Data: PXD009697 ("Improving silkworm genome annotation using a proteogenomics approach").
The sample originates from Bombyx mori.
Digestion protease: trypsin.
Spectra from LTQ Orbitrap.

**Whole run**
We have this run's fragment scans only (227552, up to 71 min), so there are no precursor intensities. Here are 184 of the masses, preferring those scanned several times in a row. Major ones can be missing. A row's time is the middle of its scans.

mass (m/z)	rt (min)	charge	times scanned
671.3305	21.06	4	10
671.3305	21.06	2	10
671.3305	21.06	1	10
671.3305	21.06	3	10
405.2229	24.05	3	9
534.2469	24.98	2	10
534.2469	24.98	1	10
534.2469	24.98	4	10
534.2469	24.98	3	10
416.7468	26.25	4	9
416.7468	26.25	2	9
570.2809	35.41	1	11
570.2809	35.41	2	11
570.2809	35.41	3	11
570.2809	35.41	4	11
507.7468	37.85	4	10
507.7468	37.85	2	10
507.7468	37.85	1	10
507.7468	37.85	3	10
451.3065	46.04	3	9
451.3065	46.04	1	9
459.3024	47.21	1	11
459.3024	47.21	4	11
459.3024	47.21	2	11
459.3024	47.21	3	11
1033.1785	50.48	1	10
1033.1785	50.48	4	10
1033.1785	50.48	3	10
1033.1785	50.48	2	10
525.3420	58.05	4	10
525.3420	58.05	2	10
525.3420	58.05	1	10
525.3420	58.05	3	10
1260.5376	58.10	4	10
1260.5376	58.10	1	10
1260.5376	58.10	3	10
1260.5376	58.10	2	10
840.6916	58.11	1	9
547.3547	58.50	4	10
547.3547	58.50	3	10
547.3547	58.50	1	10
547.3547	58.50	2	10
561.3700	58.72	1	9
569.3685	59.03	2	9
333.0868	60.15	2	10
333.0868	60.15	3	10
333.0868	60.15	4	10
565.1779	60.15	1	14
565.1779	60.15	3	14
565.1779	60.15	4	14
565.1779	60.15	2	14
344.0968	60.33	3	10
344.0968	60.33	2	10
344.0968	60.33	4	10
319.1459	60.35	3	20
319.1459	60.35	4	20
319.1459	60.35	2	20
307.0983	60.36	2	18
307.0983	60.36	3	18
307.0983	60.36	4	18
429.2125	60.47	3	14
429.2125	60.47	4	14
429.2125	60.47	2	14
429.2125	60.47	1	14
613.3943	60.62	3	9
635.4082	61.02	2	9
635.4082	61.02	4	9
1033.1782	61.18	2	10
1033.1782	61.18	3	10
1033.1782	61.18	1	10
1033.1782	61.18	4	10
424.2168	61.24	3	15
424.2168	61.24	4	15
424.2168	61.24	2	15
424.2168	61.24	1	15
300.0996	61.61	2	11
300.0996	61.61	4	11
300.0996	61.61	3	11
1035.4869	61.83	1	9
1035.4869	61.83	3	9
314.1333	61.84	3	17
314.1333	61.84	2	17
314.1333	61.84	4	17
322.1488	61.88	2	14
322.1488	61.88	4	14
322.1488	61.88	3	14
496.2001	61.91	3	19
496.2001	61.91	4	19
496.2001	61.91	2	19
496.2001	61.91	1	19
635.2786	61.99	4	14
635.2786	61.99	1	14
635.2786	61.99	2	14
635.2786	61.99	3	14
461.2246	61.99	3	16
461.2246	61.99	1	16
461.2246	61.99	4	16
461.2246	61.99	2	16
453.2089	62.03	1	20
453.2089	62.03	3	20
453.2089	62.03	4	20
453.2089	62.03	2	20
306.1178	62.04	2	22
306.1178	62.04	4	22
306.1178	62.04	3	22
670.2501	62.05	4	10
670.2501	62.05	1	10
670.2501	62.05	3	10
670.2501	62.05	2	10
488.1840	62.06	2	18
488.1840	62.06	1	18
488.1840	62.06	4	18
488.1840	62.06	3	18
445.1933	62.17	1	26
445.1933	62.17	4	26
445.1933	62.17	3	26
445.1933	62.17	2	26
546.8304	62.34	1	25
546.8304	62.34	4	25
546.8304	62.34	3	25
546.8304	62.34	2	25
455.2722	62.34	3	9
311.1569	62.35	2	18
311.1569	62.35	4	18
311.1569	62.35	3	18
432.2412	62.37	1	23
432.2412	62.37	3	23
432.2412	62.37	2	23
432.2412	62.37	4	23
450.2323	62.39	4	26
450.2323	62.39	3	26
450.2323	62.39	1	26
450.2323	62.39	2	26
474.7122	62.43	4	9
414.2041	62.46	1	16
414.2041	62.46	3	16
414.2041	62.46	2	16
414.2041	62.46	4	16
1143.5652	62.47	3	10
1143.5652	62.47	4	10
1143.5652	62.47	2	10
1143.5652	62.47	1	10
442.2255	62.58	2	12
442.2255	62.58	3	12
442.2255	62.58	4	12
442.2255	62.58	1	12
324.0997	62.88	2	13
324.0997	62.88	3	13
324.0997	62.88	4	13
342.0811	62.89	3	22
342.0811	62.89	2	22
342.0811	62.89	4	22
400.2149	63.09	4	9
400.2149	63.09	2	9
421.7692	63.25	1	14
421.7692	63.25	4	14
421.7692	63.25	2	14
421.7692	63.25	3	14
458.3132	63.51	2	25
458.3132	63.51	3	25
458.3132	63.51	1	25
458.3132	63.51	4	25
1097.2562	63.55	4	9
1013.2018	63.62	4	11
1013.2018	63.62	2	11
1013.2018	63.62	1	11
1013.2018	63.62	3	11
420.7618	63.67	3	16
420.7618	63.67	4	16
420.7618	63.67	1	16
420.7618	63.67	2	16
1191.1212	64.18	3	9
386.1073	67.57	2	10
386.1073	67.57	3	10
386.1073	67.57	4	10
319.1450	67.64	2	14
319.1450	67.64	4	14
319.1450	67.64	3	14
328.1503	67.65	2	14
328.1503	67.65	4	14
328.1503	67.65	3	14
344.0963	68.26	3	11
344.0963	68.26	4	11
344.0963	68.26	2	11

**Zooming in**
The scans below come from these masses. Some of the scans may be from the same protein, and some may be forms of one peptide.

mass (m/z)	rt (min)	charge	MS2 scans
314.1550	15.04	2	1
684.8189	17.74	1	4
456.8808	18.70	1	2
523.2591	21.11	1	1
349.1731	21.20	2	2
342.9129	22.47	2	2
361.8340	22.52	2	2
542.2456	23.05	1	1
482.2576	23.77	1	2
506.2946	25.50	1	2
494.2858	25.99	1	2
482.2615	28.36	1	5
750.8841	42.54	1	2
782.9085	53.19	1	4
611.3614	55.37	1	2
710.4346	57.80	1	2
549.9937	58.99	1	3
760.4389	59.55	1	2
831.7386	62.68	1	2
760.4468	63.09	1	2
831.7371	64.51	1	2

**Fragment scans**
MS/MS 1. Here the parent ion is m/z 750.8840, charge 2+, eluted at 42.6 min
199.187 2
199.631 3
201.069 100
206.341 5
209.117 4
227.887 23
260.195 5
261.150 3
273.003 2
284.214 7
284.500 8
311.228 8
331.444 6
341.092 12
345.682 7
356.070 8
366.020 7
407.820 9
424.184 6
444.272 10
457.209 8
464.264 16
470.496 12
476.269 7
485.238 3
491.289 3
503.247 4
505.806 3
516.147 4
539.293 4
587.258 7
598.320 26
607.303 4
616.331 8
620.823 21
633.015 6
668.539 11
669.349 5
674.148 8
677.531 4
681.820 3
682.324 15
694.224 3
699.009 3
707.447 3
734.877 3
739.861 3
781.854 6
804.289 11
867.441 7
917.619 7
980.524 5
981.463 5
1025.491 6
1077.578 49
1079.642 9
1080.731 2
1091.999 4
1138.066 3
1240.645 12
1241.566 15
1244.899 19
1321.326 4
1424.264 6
Plausible peptides:
- YPYPILYDTDLK (0.99)
Fragment matches: {"y9": 1077.578, "y10^2": 620.823, "b10": 1241.566, "y10": 1240.645, "y7": 867.441, "y4": 476.269, "b3": 424.184, "b8": 1025.491, "y11^2": 669.349, "y8": 980.524, "y2": 260.195, "y9^2": 539.293}

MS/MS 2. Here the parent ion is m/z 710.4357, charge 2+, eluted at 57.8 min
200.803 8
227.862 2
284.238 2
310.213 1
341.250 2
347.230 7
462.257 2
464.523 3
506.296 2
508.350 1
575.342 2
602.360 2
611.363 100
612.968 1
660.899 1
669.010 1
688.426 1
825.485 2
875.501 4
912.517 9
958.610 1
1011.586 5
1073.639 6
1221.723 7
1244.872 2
Plausible peptides:
- VVPLVSHLIDSLK (0.99)
Fragment matches: {"y11^2": 611.363, "y8": 912.517, "y11": 1221.723, "y3": 347.230, "b10": 1073.639, "y9": 1011.586, "y11-18^2": 602.360, "y7": 825.485, "y5": 575.342, "y9^2": 506.296, "y4": 462.257, "y12^2": 660.899, "y6": 688.426, "int. VPL": 310.213, "b5": 508.350, "b9": 958.610}

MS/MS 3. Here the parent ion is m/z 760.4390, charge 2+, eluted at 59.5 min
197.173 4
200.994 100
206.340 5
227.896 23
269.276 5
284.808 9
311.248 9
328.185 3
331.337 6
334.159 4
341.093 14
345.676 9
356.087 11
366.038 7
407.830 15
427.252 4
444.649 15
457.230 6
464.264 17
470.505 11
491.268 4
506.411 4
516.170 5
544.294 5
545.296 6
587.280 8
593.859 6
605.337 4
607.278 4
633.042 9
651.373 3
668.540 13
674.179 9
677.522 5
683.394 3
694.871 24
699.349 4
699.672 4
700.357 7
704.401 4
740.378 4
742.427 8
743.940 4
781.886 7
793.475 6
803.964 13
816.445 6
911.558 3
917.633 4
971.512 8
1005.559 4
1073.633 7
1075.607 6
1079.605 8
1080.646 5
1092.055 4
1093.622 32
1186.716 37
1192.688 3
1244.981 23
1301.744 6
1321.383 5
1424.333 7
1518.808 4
Plausible peptides:
- DIVVPLVSHLIDSL (0.60)
Fragment matches: {"b11": 1186.716, "y10": 1093.622, "b10": 1073.633, "b12": 1301.744, "y10-18": 1075.607, "b11^2": 593.859, "b4": 427.252, "y3": 334.159, "y11": 1192.688, "b3": 328.185, "b12^2": 651.373}

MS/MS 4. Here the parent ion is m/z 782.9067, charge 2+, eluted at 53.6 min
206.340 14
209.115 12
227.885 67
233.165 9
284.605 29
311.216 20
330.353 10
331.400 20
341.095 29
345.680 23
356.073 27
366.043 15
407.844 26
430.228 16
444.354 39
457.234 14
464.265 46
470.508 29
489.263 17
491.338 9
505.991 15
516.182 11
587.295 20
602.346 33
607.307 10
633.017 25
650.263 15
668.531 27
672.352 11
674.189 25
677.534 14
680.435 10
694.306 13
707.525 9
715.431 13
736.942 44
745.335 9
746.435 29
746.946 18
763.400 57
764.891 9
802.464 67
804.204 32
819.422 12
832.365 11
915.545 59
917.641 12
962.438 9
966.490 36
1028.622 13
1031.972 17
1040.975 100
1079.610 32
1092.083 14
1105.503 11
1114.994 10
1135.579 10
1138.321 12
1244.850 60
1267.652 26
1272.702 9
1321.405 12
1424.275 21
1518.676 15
Plausible peptides:
- YEDQ(+0.98)IISIINDLK (0.95)
Fragment matches: {"y7": 802.464, "y8": 915.545, "y5": 602.346, "y4": 489.263, "b5": 650.263, "y6": 715.431, "y9": 1028.622, "b7-18": 832.365, "y11": 1272.702, "b6-18": 745.335}

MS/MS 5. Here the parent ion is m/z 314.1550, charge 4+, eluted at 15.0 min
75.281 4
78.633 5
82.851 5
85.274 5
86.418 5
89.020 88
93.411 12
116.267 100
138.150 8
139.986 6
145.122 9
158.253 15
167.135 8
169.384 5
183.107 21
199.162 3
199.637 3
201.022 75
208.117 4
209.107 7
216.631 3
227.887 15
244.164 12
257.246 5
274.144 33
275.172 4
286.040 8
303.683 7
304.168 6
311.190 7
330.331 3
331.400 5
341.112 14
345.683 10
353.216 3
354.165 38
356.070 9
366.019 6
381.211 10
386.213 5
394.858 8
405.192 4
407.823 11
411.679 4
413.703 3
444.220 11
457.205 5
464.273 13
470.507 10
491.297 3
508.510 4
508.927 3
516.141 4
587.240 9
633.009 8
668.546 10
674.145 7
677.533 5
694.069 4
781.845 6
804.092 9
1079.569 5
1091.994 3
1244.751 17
Plausible peptides:
- AHVHFDDKER (0.40)
Fragment matches: {"b6^2": 354.165, "y4^2": 274.144, "y9^3": 394.858, "y3-17^2": 208.117, "b7^2": 411.679, "y6^2": 405.192, "y3^2": 216.631}

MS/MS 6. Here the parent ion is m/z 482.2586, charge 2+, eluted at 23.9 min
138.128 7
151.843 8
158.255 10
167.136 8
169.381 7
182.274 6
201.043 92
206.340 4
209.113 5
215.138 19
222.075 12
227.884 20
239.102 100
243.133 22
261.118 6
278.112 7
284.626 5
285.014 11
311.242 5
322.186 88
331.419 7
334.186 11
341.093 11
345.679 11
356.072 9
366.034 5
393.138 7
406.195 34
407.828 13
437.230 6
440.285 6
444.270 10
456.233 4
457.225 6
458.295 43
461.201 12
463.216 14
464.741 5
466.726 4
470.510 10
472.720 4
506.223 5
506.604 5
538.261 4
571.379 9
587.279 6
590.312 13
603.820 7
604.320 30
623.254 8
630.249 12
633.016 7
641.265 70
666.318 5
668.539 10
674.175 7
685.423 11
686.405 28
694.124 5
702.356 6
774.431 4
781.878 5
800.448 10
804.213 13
Plausible peptides:
- YNN(+0.98)IPTIK (0.60)
Fragment matches: {"y4": 458.295, "y6": 686.405, "y7": 800.448, "y5": 571.379, "b2": 278.112, "b3": 393.138, "y4-18": 440.285, "b4": 506.223}

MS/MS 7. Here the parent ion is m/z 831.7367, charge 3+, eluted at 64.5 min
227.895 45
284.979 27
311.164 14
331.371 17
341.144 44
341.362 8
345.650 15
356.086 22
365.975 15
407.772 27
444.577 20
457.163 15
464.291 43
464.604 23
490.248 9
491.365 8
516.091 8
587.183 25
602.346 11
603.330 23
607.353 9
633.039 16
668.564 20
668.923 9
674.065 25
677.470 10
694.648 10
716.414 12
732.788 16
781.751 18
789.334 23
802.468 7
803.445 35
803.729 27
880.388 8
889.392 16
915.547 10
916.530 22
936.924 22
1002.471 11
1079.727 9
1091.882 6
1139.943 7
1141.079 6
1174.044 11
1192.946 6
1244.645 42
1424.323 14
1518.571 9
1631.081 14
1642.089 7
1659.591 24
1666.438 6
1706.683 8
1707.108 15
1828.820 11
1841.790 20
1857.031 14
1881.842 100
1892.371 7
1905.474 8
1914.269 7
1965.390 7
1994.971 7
Plausible peptides:
- TGYESFDKYEDQ(+0.98)IISIIN(+0.98)DLK (0.75)
Fragment matches: {"y7": 803.445, "y5": 603.330, "b13^2": 789.334, "b16-18^2": 936.924, "y8": 916.530, "b12^2": 732.788, "b15^2": 889.392, "y6": 716.414, "b20^2": 1174.044, "b17^2": 1002.471, "y4": 490.248, "b15-18^2": 880.388}

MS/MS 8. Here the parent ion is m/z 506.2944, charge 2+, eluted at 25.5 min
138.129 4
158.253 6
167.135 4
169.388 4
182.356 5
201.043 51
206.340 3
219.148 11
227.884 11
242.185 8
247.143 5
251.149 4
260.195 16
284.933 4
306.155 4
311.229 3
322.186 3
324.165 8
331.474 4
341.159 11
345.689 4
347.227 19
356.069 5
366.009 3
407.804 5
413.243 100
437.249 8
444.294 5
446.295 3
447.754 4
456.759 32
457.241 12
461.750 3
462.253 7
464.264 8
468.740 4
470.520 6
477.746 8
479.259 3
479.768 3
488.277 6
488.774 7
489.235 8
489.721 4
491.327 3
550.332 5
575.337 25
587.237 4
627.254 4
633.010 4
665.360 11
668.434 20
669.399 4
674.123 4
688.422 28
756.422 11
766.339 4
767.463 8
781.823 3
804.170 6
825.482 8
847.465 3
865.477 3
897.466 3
Against scan 2, this peptide measures about 408.28 Da lighter. Recurring here: that scan's y3, y4, y5, y6 and y7. Shifted by that mass, divided by the ion's charge: scan 2's b9 to 550.332 (b5 here), b10 to 665.360 (b6 here), y12^2 to 456.759 (y8^2 here).
Plausible peptides:
- VSHLIDSLK (0.99)
Fragment matches: {"y7^2": 413.243, "y8^2": 456.759, "y6": 688.422, "y5": 575.337, "y3": 347.227, "y2": 260.195, "b6": 665.360, "y7": 825.482, "y2-18": 242.185, "b4": 437.249, "b3": 324.165, "y4": 462.253, "b5": 550.332, "b3-18": 306.155, "y8-18^2": 447.754, "int. HL": 251.149, "b8": 865.477, "int. HLID": 479.259, "b8-18": 847.465}

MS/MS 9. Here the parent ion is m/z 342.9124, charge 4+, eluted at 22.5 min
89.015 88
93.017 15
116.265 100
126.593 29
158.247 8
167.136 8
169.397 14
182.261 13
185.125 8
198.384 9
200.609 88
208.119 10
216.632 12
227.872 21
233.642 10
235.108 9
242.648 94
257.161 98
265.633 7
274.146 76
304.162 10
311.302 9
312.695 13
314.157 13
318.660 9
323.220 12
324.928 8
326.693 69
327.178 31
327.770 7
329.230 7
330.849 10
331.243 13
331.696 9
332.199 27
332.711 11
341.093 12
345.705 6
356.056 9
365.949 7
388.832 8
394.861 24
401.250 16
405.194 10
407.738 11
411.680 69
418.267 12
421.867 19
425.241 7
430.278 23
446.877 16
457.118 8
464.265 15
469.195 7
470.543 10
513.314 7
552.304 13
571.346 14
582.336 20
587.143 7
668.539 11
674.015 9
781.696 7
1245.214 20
Plausible peptides:
- N(+0.98)AHVHFDDKER (0.90)
Fragment matches: {"y4^2": 274.146, "b7^2": 411.680, "y9^3": 394.861, "y10^4": 314.157, "y3^2": 216.632, "y6^2": 405.194, "y3-17^2": 208.119, "y2": 304.162, "y4-17^2": 265.633, "b8^2": 469.195}

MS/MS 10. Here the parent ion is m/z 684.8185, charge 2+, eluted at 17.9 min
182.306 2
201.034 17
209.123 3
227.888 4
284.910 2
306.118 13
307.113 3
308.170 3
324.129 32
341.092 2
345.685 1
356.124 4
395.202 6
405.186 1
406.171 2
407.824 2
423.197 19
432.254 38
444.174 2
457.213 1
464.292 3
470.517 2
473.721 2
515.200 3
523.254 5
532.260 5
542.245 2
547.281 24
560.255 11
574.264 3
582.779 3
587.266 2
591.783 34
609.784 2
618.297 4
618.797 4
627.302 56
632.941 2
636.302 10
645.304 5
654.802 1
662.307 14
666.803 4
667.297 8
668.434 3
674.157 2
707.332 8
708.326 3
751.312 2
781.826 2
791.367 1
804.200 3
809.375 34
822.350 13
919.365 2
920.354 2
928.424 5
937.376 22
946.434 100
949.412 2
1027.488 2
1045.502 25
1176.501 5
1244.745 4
Plausible peptides:
- N(+0.98)AHVHFDDKER (0.99)
Fragment matches: {"y7": 946.434, "y10^2": 627.302, "y3": 432.254, "y9^2": 591.783, "y6": 809.375, "b3": 324.129, "y8": 1045.502, "y4": 547.281, "b8": 937.376, "b4": 423.197, "y5": 662.307, "b3-18": 306.118, "b7": 822.350, "b5": 560.255, "a4": 395.202, "y8^2": 523.254, "a5": 532.260, "y7-18": 928.424, "b10-18": 1176.501, "y10-18^2 isotope": 618.797, "y10-18^2": 618.297, "y9-18^2": 582.779, "int. AHV": 308.170, "y7^2": 473.721, "b8-18": 919.365, "b4-17": 406.171, "b8-17": 920.354, "y8-18": 1027.488, "b5-18": 542.245, "y6-18": 791.367}

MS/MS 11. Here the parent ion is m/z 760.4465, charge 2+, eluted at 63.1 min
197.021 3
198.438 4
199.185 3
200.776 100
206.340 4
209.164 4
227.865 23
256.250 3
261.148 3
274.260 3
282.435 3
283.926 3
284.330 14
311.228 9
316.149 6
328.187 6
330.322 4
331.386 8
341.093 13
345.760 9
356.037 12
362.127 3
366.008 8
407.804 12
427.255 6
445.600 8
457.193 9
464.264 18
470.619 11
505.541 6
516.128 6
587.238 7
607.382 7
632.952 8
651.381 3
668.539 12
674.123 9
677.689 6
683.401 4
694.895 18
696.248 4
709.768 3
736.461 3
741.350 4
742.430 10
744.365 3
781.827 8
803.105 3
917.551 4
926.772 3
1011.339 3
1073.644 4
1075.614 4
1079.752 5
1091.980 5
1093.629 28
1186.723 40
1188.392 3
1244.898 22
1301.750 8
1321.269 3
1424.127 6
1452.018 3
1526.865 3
Plausible peptides:
- DIVVPLVSHLIDSL (0.90)
Fragment matches: {"b11": 1186.723, "y10": 1093.629, "b13^2": 694.895, "b12": 1301.750, "b3": 328.187, "y3-18": 316.149, "b4": 427.255, "b10": 1073.644, "y10-18": 1075.614, "b7": 736.461, "b12^2": 651.381}

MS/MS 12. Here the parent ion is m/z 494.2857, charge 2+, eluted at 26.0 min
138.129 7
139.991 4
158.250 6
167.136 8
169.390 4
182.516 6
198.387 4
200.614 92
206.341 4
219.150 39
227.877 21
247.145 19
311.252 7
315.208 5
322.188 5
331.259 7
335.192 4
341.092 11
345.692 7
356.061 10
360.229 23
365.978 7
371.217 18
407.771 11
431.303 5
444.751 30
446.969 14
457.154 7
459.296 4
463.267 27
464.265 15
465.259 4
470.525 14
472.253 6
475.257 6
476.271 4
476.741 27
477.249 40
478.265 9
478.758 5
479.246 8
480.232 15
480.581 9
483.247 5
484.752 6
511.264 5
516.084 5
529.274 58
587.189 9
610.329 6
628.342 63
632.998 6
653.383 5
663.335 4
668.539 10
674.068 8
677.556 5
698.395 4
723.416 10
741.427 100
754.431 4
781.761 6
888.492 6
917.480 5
Plausible peptides:
- VFLVGHTSK (0.99)
Fragment matches: {"y7": 741.427, "y6": 628.342, "y5": 529.274, "a2": 219.150, "y8^2": 444.751, "b3": 360.229, "b2": 247.145, "y7^2": 371.217, "y7-18": 723.416, "y6-18": 610.329, "y8": 888.492, "y4": 472.253, "a4": 431.303, "b6": 653.383, "y5-18": 511.264, "b4": 459.296, "y3": 335.192, "b7": 754.431}

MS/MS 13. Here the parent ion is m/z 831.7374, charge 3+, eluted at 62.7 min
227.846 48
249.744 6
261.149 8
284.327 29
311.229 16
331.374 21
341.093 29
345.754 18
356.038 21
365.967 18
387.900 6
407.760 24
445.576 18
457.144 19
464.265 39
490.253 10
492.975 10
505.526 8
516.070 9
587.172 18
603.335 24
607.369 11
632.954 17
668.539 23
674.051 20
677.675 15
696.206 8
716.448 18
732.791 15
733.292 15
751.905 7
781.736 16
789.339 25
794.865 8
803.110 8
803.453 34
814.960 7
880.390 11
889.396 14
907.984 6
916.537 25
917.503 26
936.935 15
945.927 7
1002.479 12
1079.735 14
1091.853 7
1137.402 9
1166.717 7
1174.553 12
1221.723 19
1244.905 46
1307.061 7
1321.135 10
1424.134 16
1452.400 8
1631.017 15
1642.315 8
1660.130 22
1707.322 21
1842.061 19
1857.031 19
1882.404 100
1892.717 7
Plausible peptides:
- TGYESFDKYEDQ(+0.98)IISIIN(+0.98)DLK (0.70)
Fragment matches: {"y7": 803.453, "y8": 916.537, "b13^2": 789.339, "y5": 603.335, "b12^2 isotope": 733.292, "b16-18^2": 936.935, "b12^2": 732.791, "b15^2": 889.396, "b17^2": 1002.479, "b15-18^2": 880.390, "y4": 490.253}

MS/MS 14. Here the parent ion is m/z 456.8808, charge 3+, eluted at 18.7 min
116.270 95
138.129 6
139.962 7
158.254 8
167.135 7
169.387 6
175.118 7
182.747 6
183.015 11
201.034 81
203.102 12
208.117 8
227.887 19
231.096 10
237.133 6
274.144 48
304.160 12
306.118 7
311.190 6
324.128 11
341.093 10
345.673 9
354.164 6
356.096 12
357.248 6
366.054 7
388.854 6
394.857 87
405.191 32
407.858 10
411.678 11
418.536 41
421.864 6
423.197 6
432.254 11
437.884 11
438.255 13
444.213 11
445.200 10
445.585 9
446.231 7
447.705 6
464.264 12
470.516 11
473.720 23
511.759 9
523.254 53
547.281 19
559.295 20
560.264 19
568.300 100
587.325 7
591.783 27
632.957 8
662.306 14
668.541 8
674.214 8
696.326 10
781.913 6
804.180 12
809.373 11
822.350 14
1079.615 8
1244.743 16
Same neutral mass as scan 9, in a different charge state, but 4 min earlier. Shared peaks include scan 9's b7^2, y2, y4^2, y6^2 and y9^3.
Plausible peptides:
- N(+0.98)AHVHFDDKER (0.98)
Fragment matches: {"y9^3": 394.857, "y8^2": 523.254, "y4^2": 274.144, "y10^3": 418.536, "y6^2": 405.191, "y9^2": 591.783, "y7^2": 473.720, "y4": 547.281, "b7": 822.350, "y5": 662.306, "y2": 304.160, "b7^2": 411.678, "y6": 809.373, "b3": 324.128, "y3": 432.254, "y3-17^2": 208.117, "y1": 175.118, "b3-18": 306.118, "b4": 423.197, "b6^2": 354.164}

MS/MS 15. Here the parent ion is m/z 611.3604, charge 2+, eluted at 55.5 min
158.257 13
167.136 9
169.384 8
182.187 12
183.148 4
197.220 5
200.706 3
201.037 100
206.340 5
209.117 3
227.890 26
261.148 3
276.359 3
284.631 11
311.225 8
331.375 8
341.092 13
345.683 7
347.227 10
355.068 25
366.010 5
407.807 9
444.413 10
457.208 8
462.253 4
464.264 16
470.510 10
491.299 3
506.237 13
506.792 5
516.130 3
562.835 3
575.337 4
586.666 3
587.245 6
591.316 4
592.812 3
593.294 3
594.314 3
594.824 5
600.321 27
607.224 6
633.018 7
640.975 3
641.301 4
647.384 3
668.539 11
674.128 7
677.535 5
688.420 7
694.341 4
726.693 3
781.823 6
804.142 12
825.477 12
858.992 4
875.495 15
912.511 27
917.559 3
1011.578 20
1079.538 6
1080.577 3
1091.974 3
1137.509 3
Against scan 2, this peptide measures about 198.15 Da lighter. Recurring here: that scan's y3, y4, y5, y6, y7, y8 and y9. Moved by the same mass: scan 2's b10 to 875.495 (b8 here).
Plausible peptides:
- PLVSHLIDSLK (0.99)
Fragment matches: {"y8": 912.511, "y9": 1011.578, "b8": 875.495, "y7": 825.477, "y3": 347.227, "y6": 688.420, "y4": 462.253, "a2": 183.148, "y5": 575.337, "b6": 647.384, "y10^2": 562.835}

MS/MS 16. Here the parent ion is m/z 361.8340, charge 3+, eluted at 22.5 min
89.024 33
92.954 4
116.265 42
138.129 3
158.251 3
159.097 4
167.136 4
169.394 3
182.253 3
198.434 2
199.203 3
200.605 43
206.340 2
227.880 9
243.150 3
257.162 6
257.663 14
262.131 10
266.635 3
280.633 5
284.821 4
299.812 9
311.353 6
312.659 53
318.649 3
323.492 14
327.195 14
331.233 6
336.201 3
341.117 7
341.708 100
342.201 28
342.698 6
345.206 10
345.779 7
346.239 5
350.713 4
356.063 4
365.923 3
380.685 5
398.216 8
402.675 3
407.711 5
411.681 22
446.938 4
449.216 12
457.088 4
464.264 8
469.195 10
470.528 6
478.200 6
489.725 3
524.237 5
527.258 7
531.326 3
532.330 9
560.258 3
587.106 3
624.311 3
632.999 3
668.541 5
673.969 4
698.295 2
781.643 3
Plausible peptides: unidentified

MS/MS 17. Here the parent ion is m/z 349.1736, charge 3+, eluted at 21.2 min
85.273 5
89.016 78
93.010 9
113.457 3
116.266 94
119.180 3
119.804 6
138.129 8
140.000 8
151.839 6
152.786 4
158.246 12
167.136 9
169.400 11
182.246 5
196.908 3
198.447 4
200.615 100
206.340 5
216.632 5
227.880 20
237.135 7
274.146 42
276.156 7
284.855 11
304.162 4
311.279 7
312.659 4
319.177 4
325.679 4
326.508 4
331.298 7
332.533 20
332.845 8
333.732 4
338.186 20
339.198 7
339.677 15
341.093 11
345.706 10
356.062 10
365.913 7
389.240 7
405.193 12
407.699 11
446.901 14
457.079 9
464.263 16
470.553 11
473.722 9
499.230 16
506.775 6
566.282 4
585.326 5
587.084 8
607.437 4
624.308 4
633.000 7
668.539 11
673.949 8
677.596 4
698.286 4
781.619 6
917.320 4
Plausible peptides:
- VHFDDKER (0.50)
Fragment matches: {"y4^2": 274.146, "b4": 499.230, "y6^2": 405.193, "y7^2": 473.722, "b2": 237.135, "y3^2": 216.632, "y2": 304.162}

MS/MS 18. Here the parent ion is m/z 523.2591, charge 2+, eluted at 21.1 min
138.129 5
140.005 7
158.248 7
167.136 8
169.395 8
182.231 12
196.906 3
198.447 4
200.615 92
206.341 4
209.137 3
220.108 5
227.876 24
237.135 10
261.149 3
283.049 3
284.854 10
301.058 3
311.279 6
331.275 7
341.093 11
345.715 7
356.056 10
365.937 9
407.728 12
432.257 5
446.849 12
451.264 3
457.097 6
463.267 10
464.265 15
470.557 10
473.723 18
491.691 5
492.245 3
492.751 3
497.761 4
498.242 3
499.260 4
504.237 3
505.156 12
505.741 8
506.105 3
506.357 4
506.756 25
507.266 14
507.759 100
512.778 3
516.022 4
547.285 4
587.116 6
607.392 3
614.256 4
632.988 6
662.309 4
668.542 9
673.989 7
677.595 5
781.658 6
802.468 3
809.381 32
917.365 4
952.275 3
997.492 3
Against scan 14, this peptide measures about 323.12 Da lighter. The peaks in common include scan 14's y3, y4, y5, y6 and y7^2.
Plausible peptides:
- VHFDDKER (0.85)
Fragment matches: {"y6": 809.381, "y7^2": 473.723, "b2": 237.135, "y3": 432.257, "y4": 547.285, "b5": 614.256, "y5": 662.309}

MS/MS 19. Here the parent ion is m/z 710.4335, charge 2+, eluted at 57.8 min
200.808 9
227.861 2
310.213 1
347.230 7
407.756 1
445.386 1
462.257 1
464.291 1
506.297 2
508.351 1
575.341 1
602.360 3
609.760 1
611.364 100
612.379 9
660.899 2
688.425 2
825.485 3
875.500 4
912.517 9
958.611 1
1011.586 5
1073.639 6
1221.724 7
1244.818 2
Same precursor as scan 2 and at about the same time. Recurring here: scan 2's y6, y7, y8, y9, y9^2, y11, y11^2 and y12^2.
Plausible peptides:
- VVPLVSHLIDSLK (0.99)
Fragment matches: {"y11^2": 611.364, "y8": 912.517, "y3": 347.230, "y11": 1221.724, "b10": 1073.639, "y9": 1011.586, "y11-18^2": 602.360, "y7": 825.485, "y12^2": 660.899, "y6": 688.425, "y9^2": 506.297, "y4": 462.257, "b9": 958.611, "y5": 575.341, "int. VPL": 310.213, "b5": 508.351}

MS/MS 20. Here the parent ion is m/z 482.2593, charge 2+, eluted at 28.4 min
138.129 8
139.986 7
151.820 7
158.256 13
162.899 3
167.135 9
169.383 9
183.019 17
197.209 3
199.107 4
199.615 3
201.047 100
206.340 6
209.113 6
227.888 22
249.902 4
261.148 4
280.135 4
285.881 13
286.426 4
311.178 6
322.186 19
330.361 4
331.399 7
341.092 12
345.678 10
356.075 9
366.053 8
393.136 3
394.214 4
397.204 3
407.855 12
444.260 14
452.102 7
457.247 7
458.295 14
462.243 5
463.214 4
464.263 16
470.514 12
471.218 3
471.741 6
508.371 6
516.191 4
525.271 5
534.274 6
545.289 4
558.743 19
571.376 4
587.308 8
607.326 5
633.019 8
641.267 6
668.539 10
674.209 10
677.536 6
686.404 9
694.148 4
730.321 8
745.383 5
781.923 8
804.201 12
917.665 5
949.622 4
Plausible peptides:
- YNN(+0.98)IPTIK (0.35)
Fragment matches: {"y4": 458.295, "y6": 686.404, "y5": 571.376, "b3": 393.136}

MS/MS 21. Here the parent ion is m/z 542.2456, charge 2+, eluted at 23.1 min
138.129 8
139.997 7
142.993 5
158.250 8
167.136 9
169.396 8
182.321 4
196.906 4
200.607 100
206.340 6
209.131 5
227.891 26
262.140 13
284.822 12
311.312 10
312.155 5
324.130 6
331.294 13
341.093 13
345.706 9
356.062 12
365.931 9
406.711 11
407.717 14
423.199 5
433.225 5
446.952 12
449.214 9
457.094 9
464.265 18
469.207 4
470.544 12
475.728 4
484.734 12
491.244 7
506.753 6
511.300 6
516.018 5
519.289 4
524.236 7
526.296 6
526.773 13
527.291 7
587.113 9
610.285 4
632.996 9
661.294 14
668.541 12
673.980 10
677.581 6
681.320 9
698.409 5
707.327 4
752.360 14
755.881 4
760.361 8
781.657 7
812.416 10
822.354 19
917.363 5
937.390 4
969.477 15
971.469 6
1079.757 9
Against scan 14, this peptide measures about 285.14 Da lighter. Recurring here: that scan's b3, b4 and b7. Shifted by that mass, divided by the ion's charge: that scan's y4 to 262.140 (y2 here), y6 to 524.236 (y4 here), y9^2 to 449.214 (y7^2 here).
Plausible peptides:
- N(+0.98)AHVHFDDK (0.99)
Fragment matches: {"b7": 822.354, "y5": 661.294, "y2": 262.140, "y8^2": 484.734, "y7^2": 449.214, "y6": 760.361, "y4": 524.236, "b3": 324.130, "b4": 423.199, "y8-18^2": 475.728, "b6": 707.327}

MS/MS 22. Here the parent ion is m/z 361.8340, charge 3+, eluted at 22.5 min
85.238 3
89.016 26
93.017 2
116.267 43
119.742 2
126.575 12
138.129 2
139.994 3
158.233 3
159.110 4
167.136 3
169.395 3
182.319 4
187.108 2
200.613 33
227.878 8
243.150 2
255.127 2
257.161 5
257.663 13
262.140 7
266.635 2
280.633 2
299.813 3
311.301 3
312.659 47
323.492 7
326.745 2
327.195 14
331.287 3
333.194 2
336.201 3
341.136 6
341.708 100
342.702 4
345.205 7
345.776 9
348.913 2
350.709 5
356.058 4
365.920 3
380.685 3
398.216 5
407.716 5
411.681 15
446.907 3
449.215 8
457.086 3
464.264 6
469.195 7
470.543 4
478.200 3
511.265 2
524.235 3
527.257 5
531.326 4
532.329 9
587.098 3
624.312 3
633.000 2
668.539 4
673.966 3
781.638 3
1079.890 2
Plausible peptides:
- N(+0.98)AHVHFDDK (0.30)
Fragment matches: {"b7^2": 411.681, "y7^2": 449.215, "y8^3": 323.492, "b8^2": 469.195, "y2": 262.140, "y7^3": 299.813, "y6^2": 380.685, "y4": 524.235, "b5^2": 280.633}

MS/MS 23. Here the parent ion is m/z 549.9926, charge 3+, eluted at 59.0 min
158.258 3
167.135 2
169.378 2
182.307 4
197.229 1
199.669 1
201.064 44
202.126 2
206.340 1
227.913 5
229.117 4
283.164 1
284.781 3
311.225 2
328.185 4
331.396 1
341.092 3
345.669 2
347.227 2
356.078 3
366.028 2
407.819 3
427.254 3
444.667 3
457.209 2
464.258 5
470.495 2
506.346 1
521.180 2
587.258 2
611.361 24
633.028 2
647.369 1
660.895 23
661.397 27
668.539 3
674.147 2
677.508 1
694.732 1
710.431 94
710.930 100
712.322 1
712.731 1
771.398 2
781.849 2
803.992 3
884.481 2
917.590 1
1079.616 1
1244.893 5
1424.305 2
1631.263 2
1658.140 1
Relative to scan 2, this peptide measures about 228.10 Da heavier. Recurring here: that scan's y3, y11^2 and y12^2.
Plausible peptides:
- DIVVPLVSHLIDSLK (0.80)
Fragment matches: {"y13^2 isotope": 710.930, "y13^2": 710.431, "y12^2 isotope": 661.397, "y11^2": 611.361, "y12^2": 660.895, "b3": 328.185, "b2": 229.117, "b4": 427.254, "y3": 347.227}

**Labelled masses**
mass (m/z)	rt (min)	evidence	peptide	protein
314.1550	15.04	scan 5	AHVHFDDKER (only a guess)	Apolipophorins (A0A8R2AHC4), if the peptide is right
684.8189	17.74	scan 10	N(+0.98)AHVHFDDKER	Apolipophorins (A0A8R2AHC4)
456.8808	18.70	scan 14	N(+0.98)AHVHFDDKER	Apolipophorins (A0A8R2AHC4)
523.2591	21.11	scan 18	VHFDDKER	Apolipophorins (A0A8R2AHC4)
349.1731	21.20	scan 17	VHFDDKER (only a guess)	Apolipophorins (A0A8R2AHC4), if the peptide is right
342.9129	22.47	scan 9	N(+0.98)AHVHFDDKER	Apolipophorins (A0A8R2AHC4)
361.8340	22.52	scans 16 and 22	N(+0.98)AHVHFDDK (only a guess)	Apolipophorins (A0A8R2AHC4), if the peptide is right
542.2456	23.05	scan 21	N(+0.98)AHVHFDDK	Apolipophorins (A0A8R2AHC4)
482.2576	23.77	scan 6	YNN(+0.98)IPTIK (uncertain)	Apolipophorins (A0A8R2AHC4), if the peptide is right
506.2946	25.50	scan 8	VSHLIDSLK	Apolipophorins (A0A8R2AHC4)
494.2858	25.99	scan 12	VFLVGHTSK	Apolipophorins (A0A8R2AHC4)
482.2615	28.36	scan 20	YNN(+0.98)IPTIK (only a guess)	Apolipophorins (A0A8R2AHC4), if the peptide is right
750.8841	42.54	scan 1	YPYPILYDTDLK	Apolipophorins (A0A8R2AHC4)
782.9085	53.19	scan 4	YEDQ(+0.98)IISIINDLK	Apolipophorins (A0A8R2AHC4)
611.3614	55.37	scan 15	PLVSHLIDSLK	Apolipophorins (A0A8R2AHC4)
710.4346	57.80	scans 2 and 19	VVPLVSHLIDSLK	Apolipophorins (A0A8R2AHC4)
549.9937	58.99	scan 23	DIVVPLVSHLIDSLK (uncertain)	Apolipophorins (A0A8R2AHC4), if the peptide is right
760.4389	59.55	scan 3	DIVVPLVSHLIDSL (uncertain)	Apolipophorins (A0A8R2AHC4), if the peptide is right
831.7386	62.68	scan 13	TGYESFDKYEDQ(+0.98)IISIIN(+0.98)DLK (uncertain)	Apolipophorins (A0A8R2AHC4), if the peptide is right
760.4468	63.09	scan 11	DIVVPLVSHLIDSL	Apolipophorins (A0A8R2AHC4)
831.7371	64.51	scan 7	TGYESFDKYEDQ(+0.98)IISIIN(+0.98)DLK (uncertain)	Apolipophorins (A0A8R2AHC4), if the peptide is right

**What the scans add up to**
- Scans 1, 2, 4, 8, 9, 10, 11, 12, 14, 15, 18, 19 and 21: 10 peptides of Apolipophorins (A0A8R2AHC4). These scans cover residues 3040-3054, 3063-3083, 3086-3096 and 3113-3125 of its 3317 residues. Scans 3, 5, 6, 7, 13, 17, 20, 22 and 23 may belong here too.